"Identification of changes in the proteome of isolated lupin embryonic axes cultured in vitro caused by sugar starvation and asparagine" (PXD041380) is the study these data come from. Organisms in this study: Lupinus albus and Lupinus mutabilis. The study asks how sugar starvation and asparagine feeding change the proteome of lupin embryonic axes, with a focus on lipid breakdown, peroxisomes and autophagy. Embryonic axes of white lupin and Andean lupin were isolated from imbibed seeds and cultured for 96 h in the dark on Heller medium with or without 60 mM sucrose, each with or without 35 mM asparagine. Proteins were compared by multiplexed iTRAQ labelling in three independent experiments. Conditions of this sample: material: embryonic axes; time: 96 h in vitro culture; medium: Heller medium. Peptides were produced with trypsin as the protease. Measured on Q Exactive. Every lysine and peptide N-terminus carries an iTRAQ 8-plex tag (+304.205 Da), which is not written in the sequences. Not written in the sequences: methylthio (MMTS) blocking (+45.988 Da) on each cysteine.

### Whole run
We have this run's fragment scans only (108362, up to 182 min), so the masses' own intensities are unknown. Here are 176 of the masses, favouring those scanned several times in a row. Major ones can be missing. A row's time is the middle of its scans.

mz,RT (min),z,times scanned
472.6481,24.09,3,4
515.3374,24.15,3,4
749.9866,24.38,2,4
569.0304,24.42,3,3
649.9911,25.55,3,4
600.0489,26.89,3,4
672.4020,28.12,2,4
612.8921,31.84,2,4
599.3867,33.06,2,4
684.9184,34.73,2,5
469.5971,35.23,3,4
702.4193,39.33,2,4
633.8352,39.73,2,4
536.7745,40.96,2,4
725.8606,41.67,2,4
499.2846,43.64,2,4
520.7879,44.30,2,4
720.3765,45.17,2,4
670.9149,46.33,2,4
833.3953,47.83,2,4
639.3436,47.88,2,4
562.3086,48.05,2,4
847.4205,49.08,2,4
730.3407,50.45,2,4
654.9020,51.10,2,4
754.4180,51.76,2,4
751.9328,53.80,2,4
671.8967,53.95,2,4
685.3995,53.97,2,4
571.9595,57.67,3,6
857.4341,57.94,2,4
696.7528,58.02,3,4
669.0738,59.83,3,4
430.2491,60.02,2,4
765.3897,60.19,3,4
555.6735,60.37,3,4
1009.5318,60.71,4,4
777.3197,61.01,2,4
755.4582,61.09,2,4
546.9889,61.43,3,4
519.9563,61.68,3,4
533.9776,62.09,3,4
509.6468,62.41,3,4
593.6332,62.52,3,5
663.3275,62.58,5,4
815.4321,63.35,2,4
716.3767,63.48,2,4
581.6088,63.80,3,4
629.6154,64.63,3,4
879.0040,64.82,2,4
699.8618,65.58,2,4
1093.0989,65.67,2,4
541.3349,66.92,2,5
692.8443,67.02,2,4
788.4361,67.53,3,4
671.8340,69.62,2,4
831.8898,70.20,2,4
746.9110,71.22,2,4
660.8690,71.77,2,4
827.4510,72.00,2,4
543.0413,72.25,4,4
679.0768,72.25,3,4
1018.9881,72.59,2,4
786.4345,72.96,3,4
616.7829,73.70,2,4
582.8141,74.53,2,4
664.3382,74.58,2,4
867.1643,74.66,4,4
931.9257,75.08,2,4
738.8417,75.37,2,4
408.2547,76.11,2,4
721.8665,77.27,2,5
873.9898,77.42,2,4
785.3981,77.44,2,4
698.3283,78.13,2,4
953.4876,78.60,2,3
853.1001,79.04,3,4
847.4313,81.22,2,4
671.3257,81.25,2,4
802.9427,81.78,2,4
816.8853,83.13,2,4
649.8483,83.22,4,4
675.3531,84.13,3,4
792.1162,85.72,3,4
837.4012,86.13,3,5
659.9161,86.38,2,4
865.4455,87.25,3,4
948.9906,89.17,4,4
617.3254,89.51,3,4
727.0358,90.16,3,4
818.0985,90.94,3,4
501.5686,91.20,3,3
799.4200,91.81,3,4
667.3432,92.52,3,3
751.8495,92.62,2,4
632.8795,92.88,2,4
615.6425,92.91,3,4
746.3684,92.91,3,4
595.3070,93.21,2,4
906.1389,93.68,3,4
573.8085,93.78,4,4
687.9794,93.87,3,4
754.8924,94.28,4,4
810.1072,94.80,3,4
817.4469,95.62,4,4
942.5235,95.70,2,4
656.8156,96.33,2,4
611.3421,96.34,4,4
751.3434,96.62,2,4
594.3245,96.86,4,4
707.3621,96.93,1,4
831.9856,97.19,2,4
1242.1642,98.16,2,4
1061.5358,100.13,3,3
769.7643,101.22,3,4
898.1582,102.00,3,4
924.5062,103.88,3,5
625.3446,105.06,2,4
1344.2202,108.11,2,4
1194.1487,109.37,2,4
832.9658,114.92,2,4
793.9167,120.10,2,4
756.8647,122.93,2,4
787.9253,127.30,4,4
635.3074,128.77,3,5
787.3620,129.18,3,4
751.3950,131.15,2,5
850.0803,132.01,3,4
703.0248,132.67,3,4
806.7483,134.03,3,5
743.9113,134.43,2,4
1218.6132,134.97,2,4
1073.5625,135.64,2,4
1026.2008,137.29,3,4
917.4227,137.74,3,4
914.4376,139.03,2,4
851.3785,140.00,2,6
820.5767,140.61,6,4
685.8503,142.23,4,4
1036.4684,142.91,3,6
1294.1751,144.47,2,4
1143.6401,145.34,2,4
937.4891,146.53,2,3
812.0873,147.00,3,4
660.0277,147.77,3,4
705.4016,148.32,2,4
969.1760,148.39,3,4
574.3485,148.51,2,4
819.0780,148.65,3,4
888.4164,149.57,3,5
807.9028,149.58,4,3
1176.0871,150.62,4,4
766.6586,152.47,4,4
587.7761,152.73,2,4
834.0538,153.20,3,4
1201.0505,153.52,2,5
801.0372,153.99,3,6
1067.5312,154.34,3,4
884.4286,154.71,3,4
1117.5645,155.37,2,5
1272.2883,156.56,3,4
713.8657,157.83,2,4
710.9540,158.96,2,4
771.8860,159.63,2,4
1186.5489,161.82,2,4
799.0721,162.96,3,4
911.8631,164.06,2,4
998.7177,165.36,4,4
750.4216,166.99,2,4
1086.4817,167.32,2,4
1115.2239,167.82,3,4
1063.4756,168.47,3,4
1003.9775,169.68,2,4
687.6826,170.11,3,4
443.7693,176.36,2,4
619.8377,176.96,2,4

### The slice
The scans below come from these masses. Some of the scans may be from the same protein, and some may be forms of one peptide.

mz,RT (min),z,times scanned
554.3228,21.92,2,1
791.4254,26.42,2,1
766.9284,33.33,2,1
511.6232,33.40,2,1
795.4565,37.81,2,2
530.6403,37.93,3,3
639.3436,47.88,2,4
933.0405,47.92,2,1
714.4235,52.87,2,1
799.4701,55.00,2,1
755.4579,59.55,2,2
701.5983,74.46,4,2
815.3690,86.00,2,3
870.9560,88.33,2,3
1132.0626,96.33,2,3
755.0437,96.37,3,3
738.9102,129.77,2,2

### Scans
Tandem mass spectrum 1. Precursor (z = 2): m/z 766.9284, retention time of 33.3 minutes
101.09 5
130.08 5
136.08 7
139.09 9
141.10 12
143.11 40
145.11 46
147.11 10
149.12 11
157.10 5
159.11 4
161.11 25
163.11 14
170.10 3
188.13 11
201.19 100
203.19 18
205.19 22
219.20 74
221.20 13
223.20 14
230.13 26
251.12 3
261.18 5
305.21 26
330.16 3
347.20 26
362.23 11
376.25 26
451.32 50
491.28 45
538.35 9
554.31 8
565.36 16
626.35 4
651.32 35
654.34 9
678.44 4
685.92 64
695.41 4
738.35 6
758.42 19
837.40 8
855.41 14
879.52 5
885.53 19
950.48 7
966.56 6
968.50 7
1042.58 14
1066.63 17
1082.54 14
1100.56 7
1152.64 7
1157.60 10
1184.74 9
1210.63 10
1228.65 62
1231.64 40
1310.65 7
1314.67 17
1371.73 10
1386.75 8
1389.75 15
Best hit: ADYNSINK
Estimated confidence: 99%
Also possible: none close
Fragment annotation: {"451.32": "y1+", "491.28": "b2+", "376.25": "b1+", "305.21": "tag ion", "758.42": "prec-NH3++", "565.36": "y2+", "855.41": "b5+", "1042.58": "y6+", "1082.54": "b7+", "1157.60": "y7+", "654.34": "b3+", "837.40": "b5-H2O+", "968.50": "b6+", "950.48": "b6-H2O+", "879.52": "y5+", "678.44": "y3+", "626.35": "a3+"}

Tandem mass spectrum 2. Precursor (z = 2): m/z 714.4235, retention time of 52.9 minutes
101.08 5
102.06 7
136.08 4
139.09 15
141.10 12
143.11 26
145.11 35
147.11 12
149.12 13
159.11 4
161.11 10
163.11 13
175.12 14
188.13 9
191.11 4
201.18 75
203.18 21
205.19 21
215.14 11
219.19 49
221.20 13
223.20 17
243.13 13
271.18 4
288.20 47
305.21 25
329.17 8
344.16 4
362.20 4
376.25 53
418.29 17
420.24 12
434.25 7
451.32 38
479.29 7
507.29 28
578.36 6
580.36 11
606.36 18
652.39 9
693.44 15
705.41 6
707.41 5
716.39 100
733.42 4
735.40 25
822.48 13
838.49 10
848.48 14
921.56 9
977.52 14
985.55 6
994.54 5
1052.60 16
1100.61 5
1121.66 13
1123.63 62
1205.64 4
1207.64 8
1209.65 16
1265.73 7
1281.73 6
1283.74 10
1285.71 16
Best hit: AMVELEK
Estimated confidence: 99%
Also possible: none close
Fragment annotation: {"376.25": "b1+", "451.32": "y1+", "507.29": "b2+", "735.40": "b4+", "305.21": "tag ion", "606.36": "b3+", "1052.60": "y6+", "693.44": "y3+", "977.52": "b6+", "848.48": "b5+", "822.48": "y4+", "580.36": "y2+", "921.56": "y5+", "479.29": "a2+", "578.36": "a3+"}

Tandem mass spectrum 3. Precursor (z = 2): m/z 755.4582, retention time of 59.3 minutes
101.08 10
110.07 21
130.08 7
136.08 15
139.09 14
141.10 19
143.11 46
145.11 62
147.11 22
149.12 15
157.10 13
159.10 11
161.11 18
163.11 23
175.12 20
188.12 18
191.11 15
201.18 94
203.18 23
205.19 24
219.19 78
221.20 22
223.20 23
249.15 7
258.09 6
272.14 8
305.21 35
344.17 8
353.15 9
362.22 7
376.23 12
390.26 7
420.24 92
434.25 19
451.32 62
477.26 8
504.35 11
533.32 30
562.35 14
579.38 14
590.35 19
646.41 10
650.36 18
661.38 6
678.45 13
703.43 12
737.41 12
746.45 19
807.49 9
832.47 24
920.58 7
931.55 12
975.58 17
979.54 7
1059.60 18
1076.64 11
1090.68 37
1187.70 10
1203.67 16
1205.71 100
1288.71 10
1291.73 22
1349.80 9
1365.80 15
Best hit: N[Deamidated]GLLEVQK
Estimated confidence: 99%
Also possible: none close
Fragment annotation: {"420.24": "b1+", "451.32": "y1+", "1090.68": "y7+", "305.21": "tag ion", "832.47": "b5+", "746.45": "prec-H2O++", "590.35": "b3+", "1059.60": "b7+", "579.38": "y2+", "562.35": "a3+", "678.45": "y3+", "931.55": "b6+", "703.43": "b4+", "807.49": "y4+", "477.26": "b2+", "920.58": "y5+"}

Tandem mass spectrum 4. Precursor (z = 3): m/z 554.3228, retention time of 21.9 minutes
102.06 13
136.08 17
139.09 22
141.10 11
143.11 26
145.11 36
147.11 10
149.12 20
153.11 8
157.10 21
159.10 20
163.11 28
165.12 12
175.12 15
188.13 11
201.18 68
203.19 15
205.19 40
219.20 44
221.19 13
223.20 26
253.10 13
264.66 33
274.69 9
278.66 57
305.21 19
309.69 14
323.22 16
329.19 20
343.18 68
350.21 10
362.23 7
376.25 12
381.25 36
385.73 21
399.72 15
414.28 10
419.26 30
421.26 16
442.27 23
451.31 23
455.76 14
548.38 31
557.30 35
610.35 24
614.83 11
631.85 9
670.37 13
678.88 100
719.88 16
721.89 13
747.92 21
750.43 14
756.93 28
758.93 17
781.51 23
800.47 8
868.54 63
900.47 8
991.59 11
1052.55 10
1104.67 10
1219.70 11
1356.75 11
Best hit: HDITEGRPK
Estimated confidence: 90%
Also possible: none close
Fragment annotation: {"381.25": "y4++", "557.30": "b2+", "610.35": "y8++", "451.31": "y1+", "442.27": "b1+", "305.21": "tag ion", "670.37": "b3+", "991.59": "y6+", "1219.70": "y8+", "1104.67": "y7+", "414.28": "a1+", "274.69": "y2++", "900.47": "b5+"}

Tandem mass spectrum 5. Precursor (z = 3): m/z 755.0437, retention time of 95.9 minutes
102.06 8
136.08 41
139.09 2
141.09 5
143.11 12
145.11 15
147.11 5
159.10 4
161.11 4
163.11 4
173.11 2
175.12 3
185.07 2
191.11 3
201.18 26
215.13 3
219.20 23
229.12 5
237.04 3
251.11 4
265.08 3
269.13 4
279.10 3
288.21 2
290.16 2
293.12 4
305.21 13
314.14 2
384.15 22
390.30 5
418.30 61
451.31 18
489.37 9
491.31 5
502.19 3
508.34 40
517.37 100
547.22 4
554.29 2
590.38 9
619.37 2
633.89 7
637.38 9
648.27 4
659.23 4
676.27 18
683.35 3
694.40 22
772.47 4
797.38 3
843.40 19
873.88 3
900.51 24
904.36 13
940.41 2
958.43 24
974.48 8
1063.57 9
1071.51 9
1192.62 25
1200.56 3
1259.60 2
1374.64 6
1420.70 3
Best hit: LVPGNDYEIDCGEGK
Estimated confidence: 99%
Also possible: none close
Fragment annotation: {"517.37": "b2+", "418.30": "b1+", "136.08": "immonium Y", "508.34": "y2+", "1192.62": "b8+", "900.51": "b6+", "958.43": "y6+", "384.15": "internal-PGND", "694.40": "y4+", "843.40": "y5+", "451.31": "y1+", "305.21": "tag ion", "1063.57": "b7+", "489.37": "a2+", "1071.51": "y7+", "637.38": "y3+", "390.30": "a1+", "491.31": "y2-NH3+", "229.12": "internal-ID", "269.13": "internal-PGN", "293.12": "internal-YE", "1200.56": "y8+", "279.10": "internal-DY", "873.88": "y13++", "619.37": "y3-H2O+", "940.41": "y6-H2O+"}

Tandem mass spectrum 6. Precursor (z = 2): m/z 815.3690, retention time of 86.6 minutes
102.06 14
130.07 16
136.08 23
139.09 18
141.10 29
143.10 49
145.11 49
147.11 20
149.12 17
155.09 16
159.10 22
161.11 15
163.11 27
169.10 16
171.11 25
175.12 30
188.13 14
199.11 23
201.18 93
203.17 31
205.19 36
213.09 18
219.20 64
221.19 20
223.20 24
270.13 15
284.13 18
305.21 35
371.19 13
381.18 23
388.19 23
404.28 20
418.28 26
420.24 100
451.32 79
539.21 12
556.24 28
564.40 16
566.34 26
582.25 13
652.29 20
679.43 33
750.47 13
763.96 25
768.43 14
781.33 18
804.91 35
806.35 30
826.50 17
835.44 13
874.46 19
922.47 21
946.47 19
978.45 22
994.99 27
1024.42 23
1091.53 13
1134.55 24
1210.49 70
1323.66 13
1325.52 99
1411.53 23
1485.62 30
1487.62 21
Best hit: DWNEELQSCR
Estimated confidence: 99%
Also possible: none close
Fragment annotation: {"420.24": "b1+", "1210.49": "y9+", "305.21": "tag ion", "806.35": "prec-H2O++", "175.12": "y1+", "1024.42": "y8+", "978.45": "b5+", "652.29": "y5+", "781.33": "y6+", "1091.53": "b6+", "539.21": "y4+"}

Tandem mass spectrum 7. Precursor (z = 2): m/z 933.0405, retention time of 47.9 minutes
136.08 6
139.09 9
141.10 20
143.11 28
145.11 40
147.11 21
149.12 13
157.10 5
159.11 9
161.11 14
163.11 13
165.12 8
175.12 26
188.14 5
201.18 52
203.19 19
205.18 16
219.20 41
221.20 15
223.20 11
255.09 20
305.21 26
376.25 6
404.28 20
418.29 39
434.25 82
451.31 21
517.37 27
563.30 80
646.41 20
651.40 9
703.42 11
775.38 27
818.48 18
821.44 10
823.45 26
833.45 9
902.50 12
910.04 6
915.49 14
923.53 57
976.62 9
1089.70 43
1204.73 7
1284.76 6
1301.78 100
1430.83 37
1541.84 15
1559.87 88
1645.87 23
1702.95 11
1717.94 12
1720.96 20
Best hit: EEPDLNAALKR at M+1
Estimated confidence: 99%
Also possible: none close
Fragment annotation: {"1301.78": "y9+", "434.25": "b1+", "563.30": "b2+", "923.53": "prec-H2O++", "1089.70": "y7+", "1430.83": "y10+", "775.38": "b4+", "305.21": "tag ion", "175.12": "y1+", "976.62": "y6+", "651.40": "y9++", "1204.73": "y8+", "1284.76": "y9-NH3+"}

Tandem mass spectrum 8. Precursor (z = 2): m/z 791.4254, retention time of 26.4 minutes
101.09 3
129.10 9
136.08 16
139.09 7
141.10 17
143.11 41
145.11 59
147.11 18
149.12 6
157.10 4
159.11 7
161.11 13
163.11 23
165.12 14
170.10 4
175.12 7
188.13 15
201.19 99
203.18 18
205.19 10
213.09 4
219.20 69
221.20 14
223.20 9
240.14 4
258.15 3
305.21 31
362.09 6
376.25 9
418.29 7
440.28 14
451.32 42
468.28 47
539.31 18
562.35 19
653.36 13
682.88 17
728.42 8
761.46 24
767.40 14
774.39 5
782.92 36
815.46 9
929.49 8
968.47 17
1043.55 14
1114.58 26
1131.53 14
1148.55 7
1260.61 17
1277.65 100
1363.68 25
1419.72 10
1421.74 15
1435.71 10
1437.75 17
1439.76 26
Best hit: YANNSNYK
Estimated confidence: 99%
Also possible: none close
Fragment annotation: {"468.28": "b1+", "451.32": "y1+", "782.92": "prec-NH3++", "305.21": "tag ion", "1114.58": "y7+", "539.31": "b2+", "968.47": "b6+", "136.08": "immonium Y", "1131.53": "b7+", "440.28": "a1+", "1043.55": "y6+", "767.40": "b4+", "653.36": "b3+", "815.46": "y4+", "929.49": "y5+", "728.42": "y3+"}

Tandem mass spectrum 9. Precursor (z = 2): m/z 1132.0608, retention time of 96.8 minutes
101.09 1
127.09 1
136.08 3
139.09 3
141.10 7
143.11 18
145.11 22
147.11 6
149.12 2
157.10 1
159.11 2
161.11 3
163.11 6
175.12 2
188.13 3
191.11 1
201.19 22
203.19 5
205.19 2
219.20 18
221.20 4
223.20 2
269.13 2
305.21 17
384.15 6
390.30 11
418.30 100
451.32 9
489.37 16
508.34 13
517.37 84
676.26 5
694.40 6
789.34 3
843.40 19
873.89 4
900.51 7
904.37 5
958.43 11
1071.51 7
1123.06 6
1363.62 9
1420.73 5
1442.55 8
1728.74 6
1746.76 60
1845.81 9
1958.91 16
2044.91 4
The same neutral mass as scan 5, in a different charge state. The peaks in common include scan 5's b6+, y1+, y2+, y4+, y5+, y6+, y7+ and y13++.
Best hit: LVPGNDYEIDCGEGK
Estimated confidence: 99%
Also possible: none close
Fragment annotation: {"418.30": "b1+", "517.37": "b2+", "1746.76": "y13+", "843.40": "y5+", "305.21": "tag ion", "489.37": "a2+", "508.34": "y2+", "390.30": "a1+", "958.43": "y6+", "451.32": "y1+", "1363.62": "y9+", "1071.51": "y7+", "900.51": "b6+", "1123.06": "prec-H2O++", "384.15": "internal-PGND", "694.40": "y4+", "676.26": "internal-PGNDYE", "1420.73": "b10+", "873.89": "y13++", "136.08": "immonium Y", "269.13": "internal-PGN"}

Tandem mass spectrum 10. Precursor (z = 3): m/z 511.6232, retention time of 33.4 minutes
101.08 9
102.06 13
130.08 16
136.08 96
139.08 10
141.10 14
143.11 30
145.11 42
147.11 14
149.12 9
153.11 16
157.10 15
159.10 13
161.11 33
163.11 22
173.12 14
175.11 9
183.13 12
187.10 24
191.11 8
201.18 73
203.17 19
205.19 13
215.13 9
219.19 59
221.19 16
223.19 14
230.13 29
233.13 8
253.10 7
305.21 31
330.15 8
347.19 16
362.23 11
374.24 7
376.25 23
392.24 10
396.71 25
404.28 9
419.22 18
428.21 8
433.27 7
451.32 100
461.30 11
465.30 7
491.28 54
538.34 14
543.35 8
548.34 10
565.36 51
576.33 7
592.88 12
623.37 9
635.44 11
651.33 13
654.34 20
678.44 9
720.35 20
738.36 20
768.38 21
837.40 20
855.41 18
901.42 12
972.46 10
The same neutral mass as scan 1, at another charge and at about the same time. Recurring here: scan 1's b1+, b2+, b3+, b5+, y1+, y2+ and y3+.
Best hit: ADYNSINK
Estimated confidence: 99%
Also possible: none close
Fragment annotation: {"451.32": "y1+", "491.28": "b2+", "565.36": "y2+", "305.21": "tag ion", "376.25": "b1+", "768.38": "b4+", "837.40": "b5-H2O+", "654.34": "b3+", "855.41": "b5+", "548.34": "y2-NH3+", "678.44": "y3+", "374.24": "y4-H2O++"}

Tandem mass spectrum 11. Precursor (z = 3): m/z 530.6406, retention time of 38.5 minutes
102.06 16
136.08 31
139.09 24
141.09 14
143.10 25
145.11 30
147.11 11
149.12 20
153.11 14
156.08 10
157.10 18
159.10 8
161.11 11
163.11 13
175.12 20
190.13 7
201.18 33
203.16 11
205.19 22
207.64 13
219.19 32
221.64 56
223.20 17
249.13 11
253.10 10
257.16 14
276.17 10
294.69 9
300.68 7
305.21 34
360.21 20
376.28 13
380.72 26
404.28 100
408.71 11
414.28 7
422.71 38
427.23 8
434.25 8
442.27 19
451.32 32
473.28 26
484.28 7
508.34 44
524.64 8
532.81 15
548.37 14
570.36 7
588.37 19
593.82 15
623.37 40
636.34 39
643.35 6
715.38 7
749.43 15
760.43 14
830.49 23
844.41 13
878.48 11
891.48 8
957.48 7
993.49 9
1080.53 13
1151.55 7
Best hit: VPSLEHN[Deamidated]GK
Estimated confidence: 99%
Also possible: none close
Fragment annotation: {"404.28": "b1+", "508.34": "y2+", "623.37": "y3+", "305.21": "tag ion", "451.32": "y1+", "380.72": "y4++", "830.49": "b5+", "588.37": "b3+", "593.82": "y8++", "760.43": "y4+", "524.64": "prec-H2O+++", "484.28": "b6++", "570.36": "b3-H2O+"}

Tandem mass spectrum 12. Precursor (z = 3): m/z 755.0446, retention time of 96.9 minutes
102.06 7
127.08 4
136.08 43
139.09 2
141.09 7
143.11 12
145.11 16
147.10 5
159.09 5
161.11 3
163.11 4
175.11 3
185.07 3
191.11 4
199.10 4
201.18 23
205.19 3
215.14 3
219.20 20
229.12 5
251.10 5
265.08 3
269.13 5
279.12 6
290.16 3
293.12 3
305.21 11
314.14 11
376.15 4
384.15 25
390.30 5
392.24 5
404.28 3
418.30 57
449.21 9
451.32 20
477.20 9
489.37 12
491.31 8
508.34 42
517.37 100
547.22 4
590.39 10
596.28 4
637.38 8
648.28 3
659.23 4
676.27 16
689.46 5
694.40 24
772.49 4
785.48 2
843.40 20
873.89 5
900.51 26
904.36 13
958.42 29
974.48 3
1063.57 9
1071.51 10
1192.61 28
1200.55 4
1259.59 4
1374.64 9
Same precursor as scan 5. Shared peaks include that scan's y2+, y3+, y4+, y5+, y6+, y7+, y8+ and y13++.
Best hit: LVPGNDYEIDCGEGK
Estimated confidence: 99%
Also possible: none close
Fragment annotation: {"517.37": "b2+", "418.30": "b1+", "136.08": "immonium Y", "508.34": "y2+", "958.42": "y6+", "1192.61": "b8+", "900.51": "b6+", "384.15": "internal-PGND", "694.40": "y4+", "451.32": "y1+", "843.40": "y5+", "489.37": "a2+", "305.21": "tag ion", "1071.51": "y7+", "1063.57": "b7+", "637.38": "y3+", "491.31": "y2-NH3+", "229.12": "internal-ID", "269.13": "internal-PGN", "390.30": "a1+", "873.89": "y13++", "1200.55": "y8+", "785.48": "b5+"}

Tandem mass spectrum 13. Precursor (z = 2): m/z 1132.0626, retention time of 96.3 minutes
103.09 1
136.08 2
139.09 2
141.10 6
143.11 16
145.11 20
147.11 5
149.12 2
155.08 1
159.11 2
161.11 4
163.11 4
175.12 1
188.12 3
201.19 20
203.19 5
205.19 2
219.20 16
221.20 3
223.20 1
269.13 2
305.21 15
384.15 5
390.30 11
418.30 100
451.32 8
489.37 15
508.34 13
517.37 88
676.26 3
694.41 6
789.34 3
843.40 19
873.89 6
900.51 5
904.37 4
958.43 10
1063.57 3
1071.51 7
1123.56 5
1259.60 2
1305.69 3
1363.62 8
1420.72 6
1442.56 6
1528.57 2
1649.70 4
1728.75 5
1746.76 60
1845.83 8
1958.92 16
The same neutral mass as scan 12, in a different charge state. Shared peaks include that scan's b7+, y1+, y2+, y4+, y5+, y6+, y7+ and y13++.
Best hit: LVPGNDYEIDCGEGK
Estimated confidence: 99%
Also possible: none close
Fragment annotation: {"418.30": "b1+", "517.37": "b2+", "1746.76": "y13+", "843.40": "y5+", "305.21": "tag ion", "489.37": "a2+", "508.34": "y2+", "390.30": "a1+", "958.43": "y6+", "1363.62": "y9+", "1845.83": "y14+", "451.32": "y1+", "1071.51": "y7+", "694.41": "y4+", "873.89": "y13++", "1420.72": "b10+", "900.51": "b6+", "1728.75": "y13-H2O+", "384.15": "internal-PGND", "1649.70": "y12+", "676.26": "internal-PGNDYE", "1305.69": "b9+", "1063.57": "b7+", "136.08": "immonium Y", "269.13": "internal-PGN"}

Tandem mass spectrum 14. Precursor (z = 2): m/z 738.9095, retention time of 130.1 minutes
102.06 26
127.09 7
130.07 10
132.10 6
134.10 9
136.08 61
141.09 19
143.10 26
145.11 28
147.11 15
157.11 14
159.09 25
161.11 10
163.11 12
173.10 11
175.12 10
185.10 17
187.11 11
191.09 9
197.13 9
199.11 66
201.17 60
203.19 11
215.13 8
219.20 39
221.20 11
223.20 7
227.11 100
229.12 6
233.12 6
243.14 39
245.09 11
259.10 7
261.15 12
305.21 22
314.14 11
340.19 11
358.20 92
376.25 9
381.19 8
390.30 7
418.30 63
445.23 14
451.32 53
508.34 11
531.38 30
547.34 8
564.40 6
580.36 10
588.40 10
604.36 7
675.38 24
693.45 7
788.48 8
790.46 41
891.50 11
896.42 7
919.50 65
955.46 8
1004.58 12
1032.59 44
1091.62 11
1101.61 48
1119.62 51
Best hit: LLGSDELSPEL
Estimated confidence: 99%
Also possible: none close
Fragment annotation: {"358.20": "y3+", "919.50": "b6+", "418.30": "b1+", "1119.62": "b8+", "1101.61": "b8-H2O+", "1032.59": "b7+", "790.46": "b5+", "243.14": "y2-H2O+", "531.38": "b2+", "305.21": "tag ion", "445.23": "y4+", "261.15": "y2+", "340.19": "y3-H2O+", "314.14": "internal-SPE", "588.40": "b3+", "390.30": "a1+", "132.10": "y1+"}

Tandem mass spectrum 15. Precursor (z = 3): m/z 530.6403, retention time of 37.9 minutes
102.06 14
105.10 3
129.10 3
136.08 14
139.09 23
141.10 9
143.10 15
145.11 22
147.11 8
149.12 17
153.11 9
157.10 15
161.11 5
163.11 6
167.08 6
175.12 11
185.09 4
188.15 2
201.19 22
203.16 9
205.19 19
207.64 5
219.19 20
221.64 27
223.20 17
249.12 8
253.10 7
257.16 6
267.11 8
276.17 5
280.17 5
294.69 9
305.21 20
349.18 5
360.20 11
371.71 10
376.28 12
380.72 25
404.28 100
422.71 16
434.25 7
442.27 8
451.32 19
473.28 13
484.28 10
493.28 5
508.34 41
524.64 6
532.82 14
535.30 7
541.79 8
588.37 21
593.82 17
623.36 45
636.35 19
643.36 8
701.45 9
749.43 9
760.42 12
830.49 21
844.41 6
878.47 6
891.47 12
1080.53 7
The same precursor as scan 11. Shared peaks include scan 11's b5+, b6++, y1+, y2+, y3+, y4+, y4++ and y8++.
Best hit: VPSLEHN[Deamidated]GK
Estimated confidence: 99%
Also possible: none close
Fragment annotation: {"404.28": "b1+", "623.36": "y3+", "508.34": "y2+", "380.72": "y4++", "588.37": "b3+", "830.49": "b5+", "305.21": "tag ion", "451.32": "y1+", "593.82": "y8++", "760.42": "y4+", "376.28": "a1+", "484.28": "b6++", "701.45": "b4+", "541.79": "b7++", "524.64": "prec-H2O+++"}

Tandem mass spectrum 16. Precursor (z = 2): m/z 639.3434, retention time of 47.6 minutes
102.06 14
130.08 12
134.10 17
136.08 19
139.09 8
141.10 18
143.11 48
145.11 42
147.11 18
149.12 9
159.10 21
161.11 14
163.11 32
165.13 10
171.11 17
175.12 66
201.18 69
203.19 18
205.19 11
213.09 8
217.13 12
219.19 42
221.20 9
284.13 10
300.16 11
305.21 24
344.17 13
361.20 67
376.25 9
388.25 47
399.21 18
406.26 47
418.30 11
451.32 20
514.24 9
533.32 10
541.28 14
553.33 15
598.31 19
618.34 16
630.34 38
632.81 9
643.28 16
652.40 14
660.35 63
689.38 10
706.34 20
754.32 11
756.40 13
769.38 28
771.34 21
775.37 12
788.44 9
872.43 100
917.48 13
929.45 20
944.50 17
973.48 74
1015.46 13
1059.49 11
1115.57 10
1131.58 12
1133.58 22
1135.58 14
Best hit: TPDAVEWR
Estimated confidence: 99%
Also possible: none close
Fragment annotation: {"872.43": "y7+", "361.20": "y2+", "175.12": "y1+", "660.35": "y5+", "406.26": "b1+", "630.34": "prec-H2O++", "305.21": "tag ion", "618.34": "b3+", "917.48": "b6+", "344.17": "y2-NH3+", "775.37": "y6+", "300.16": "internal-AVE", "689.38": "b4+", "788.44": "b5+"}

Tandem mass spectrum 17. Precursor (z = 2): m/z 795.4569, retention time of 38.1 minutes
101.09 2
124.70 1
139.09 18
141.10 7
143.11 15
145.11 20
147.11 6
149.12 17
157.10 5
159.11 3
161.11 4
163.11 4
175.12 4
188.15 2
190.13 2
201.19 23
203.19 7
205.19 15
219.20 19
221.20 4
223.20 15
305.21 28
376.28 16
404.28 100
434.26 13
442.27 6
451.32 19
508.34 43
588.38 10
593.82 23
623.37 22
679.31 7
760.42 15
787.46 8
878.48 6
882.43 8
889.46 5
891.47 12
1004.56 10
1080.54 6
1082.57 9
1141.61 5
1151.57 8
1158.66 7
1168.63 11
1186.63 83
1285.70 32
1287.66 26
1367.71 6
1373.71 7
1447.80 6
The same neutral mass as scan 15, at another charge and at about the same time. Shared peaks include that scan's b1+, y1+, y2+, y3+, y4+ and y8++.
Best hit: VPSLEHN[Deamidated]GK
Estimated confidence: 99%
Also possible: none close
Fragment annotation: {"404.28": "b1+", "1186.63": "y8+", "508.34": "y2+", "305.21": "tag ion", "593.82": "y8++", "623.37": "y3+", "451.32": "y1+", "376.28": "a1+", "760.42": "y4+", "1168.63": "y8-H2O+", "1082.57": "b7+", "889.46": "y5+"}

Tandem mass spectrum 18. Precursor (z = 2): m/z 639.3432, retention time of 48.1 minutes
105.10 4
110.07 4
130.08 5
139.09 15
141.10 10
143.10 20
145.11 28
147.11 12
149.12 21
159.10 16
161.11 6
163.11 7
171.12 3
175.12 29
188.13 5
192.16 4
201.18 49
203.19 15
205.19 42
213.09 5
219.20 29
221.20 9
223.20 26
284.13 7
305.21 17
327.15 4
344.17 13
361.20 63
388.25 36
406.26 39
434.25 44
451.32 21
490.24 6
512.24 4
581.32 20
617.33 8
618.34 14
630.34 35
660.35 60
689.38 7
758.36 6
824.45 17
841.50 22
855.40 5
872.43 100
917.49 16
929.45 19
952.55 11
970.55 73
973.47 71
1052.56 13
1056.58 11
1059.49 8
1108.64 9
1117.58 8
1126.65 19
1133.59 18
Same precursor as scan 16. The peaks in common include scan 16's b1+, b3+, b4+, b6+, y1+, y2+, y5+ and y7+.
Best hit: TPDAVEWR
Estimated confidence: 99%
Also possible: none close
Fragment annotation: {"872.43": "y7+", "361.20": "y2+", "660.35": "y5+", "406.26": "b1+", "630.34": "prec-H2O++", "175.12": "y1+", "305.21": "tag ion", "917.49": "b6+", "618.34": "b3+", "344.17": "y2-NH3+", "689.38": "b4+", "284.13": "internal-PDA", "490.24": "y3+", "758.36": "y6-NH3+", "855.40": "y7-NH3+", "512.24": "internal-PDAVE"}

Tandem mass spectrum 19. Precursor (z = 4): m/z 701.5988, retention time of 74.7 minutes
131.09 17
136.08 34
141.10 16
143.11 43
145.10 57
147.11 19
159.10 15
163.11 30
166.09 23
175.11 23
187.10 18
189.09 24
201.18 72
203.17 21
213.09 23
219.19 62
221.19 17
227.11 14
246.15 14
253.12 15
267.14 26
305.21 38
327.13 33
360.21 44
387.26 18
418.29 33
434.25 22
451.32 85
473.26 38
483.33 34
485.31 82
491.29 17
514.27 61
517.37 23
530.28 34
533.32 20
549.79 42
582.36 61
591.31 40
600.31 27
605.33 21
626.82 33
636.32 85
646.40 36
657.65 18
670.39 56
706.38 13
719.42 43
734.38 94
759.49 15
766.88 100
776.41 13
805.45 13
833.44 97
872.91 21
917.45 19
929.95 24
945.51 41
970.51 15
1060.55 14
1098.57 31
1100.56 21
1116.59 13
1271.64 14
Best hit: unknown

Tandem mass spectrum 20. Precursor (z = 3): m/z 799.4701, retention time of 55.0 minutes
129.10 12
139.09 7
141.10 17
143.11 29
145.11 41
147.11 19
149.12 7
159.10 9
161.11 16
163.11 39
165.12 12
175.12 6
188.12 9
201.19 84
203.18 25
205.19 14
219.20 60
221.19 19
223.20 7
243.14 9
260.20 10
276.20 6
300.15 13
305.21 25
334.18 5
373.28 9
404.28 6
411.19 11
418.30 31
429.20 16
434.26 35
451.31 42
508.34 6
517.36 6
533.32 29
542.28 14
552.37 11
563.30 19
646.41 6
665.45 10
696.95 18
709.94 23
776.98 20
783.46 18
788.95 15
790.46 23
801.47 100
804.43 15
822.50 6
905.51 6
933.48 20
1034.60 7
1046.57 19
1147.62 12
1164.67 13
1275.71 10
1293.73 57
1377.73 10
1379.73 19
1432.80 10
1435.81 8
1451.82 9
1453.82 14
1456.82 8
Best hit: unassigned

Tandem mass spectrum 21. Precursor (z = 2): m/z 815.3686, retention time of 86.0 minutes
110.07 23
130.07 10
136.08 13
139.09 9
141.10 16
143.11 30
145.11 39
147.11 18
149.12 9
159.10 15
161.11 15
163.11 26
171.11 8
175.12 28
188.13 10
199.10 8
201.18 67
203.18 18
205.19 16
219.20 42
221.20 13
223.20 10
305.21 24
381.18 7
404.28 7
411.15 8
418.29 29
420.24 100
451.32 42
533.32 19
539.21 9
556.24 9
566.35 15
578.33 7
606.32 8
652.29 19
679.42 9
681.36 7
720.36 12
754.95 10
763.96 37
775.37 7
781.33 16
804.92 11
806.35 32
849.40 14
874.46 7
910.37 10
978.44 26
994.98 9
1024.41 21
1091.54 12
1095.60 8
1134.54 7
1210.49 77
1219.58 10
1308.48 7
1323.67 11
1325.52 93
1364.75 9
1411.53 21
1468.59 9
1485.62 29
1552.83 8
The same precursor as scan 6. Recurring here: scan 6's b5+, b6+, y1+, y4+, y5+, y6+, y8+ and y9+.
Best hit: DWNEELQSCR
Estimated confidence: 99%
Also possible: none close
Fragment annotation: {"420.24": "b1+", "1210.49": "y9+", "806.35": "prec-H2O++", "175.12": "y1+", "978.44": "b5+", "305.21": "tag ion", "1024.41": "y8+", "652.29": "y5+", "781.33": "y6+", "849.40": "b4+", "1091.54": "b6+", "720.36": "b3+", "910.37": "y7+", "1219.58": "b7+", "539.21": "y4+", "411.15": "y3+", "606.32": "b2+", "578.33": "a2+"}

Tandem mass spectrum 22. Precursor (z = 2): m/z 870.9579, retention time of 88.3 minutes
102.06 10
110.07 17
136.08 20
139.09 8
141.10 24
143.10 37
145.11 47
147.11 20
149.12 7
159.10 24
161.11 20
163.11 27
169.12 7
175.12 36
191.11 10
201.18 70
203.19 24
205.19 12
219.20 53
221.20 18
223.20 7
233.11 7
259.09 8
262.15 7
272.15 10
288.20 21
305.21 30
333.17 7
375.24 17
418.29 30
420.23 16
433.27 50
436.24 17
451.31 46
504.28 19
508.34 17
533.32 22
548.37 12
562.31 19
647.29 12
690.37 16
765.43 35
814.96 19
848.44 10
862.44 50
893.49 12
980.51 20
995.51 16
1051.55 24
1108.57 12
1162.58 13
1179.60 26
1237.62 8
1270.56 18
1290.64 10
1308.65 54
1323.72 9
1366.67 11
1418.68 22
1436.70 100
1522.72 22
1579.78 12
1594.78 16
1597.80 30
Best hit: QEQASFIEEISR
Estimated confidence: 90%
Also possible: QEQASFIEELSR 10%
Fragment annotation under the best match: {"1308.65": "y11+", "433.27": "b1+", "862.44": "prec-NH3++", "175.12": "y1+", "305.21": "tag ion", "1179.60": "y10+", "1051.55": "y9+", "980.51": "y8+", "562.31": "b2+", "504.28": "y4+", "375.24": "y3+", "690.37": "b3+", "995.51": "b6+", "1162.58": "y10-NH3+", "1108.57": "b7+", "893.49": "y7+", "1366.67": "b9+", "1290.64": "y11-H2O+", "848.44": "b5+", "102.06": "immonium E", "1237.62": "b8+", "262.15": "y2+"}

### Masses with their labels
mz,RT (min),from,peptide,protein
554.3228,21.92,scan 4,HDITEGRPK,glutathione transferase (A0A6A4QX94)
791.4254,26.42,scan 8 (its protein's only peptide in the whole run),YANNSNYK,Putative Mago nashi protein (A0A6A4R3A6) (rests on one peptide)
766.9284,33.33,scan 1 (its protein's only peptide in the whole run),ADYNSINK,Carboxypeptidase (A0A6A4MPQ2) (rests on one peptide)
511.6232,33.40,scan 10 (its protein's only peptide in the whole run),ADYNSINK,Carboxypeptidase (A0A6A4MPQ2) (rests on one peptide)
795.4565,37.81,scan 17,VPSLEHN[Deamidated]GK,glutathione transferase (A0A6A4QX94)
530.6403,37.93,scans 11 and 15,VPSLEHN[Deamidated]GK,glutathione transferase (A0A6A4QX94)
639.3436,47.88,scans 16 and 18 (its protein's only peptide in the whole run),TPDAVEWR,"Putative HAD hydrolase, subfamily IA (A0A6A5NDG9) (rests on one peptide)"
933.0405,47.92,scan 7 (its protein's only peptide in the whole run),EEPDLNAALKR at M+1,Putative oxidoreductase (A0A6A4P5T5) (rests on one peptide)
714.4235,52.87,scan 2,AMVELEK,Glucose-6-phosphate isomerase (A0A6A4Q5E8)
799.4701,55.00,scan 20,unlabelled,-
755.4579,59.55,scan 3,N[Deamidated]GLLEVQK,Glucose-6-phosphate isomerase (A0A6A4Q5E8)
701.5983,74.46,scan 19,unlabelled,-
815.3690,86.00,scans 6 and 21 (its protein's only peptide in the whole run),DWNEELQSCR,Clustered mitochondria protein homolog (A0A6A4NBT4) (rests on one peptide)
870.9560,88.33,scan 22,QEQASFIEEISR,Putative endoribonuclease XendoU (A0A6A4QKQ9)
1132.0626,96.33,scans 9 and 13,LVPGNDYEIDCGEGK,Putative endoribonuclease XendoU (A0A6A4QKQ9)
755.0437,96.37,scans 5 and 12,LVPGNDYEIDCGEGK,Putative endoribonuclease XendoU (A0A6A4QKQ9)
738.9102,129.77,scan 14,LLGSDELSPEL,Putative transcription factor WD40-like family (A0A6A4NII3)

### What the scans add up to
- Scans 2 and 3: 2 peptides of Glucose-6-phosphate isomerase (Lalb_Chr08g0242431, A0A6A4Q5E8, Lupinus albus). These scans cover residues 114-120 and 253-260 of its 610 residues.
- Scans 4, 11, 15 and 17: 2 peptides of glutathione transferase (Lalb_Chr02g0153501, A0A6A4QX94, Lupinus albus). These scans cover residues 79-87 and 193-201 of its 237 residues.
- Scans 5, 9, 12, 13 and 22: 2 peptides of Putative endoribonuclease XendoU (Lalb_Chr05g0220761, A0A6A4QKQ9, Lupinus albus). These scans cover residues 167-181 and 234-245 of its 416 residues.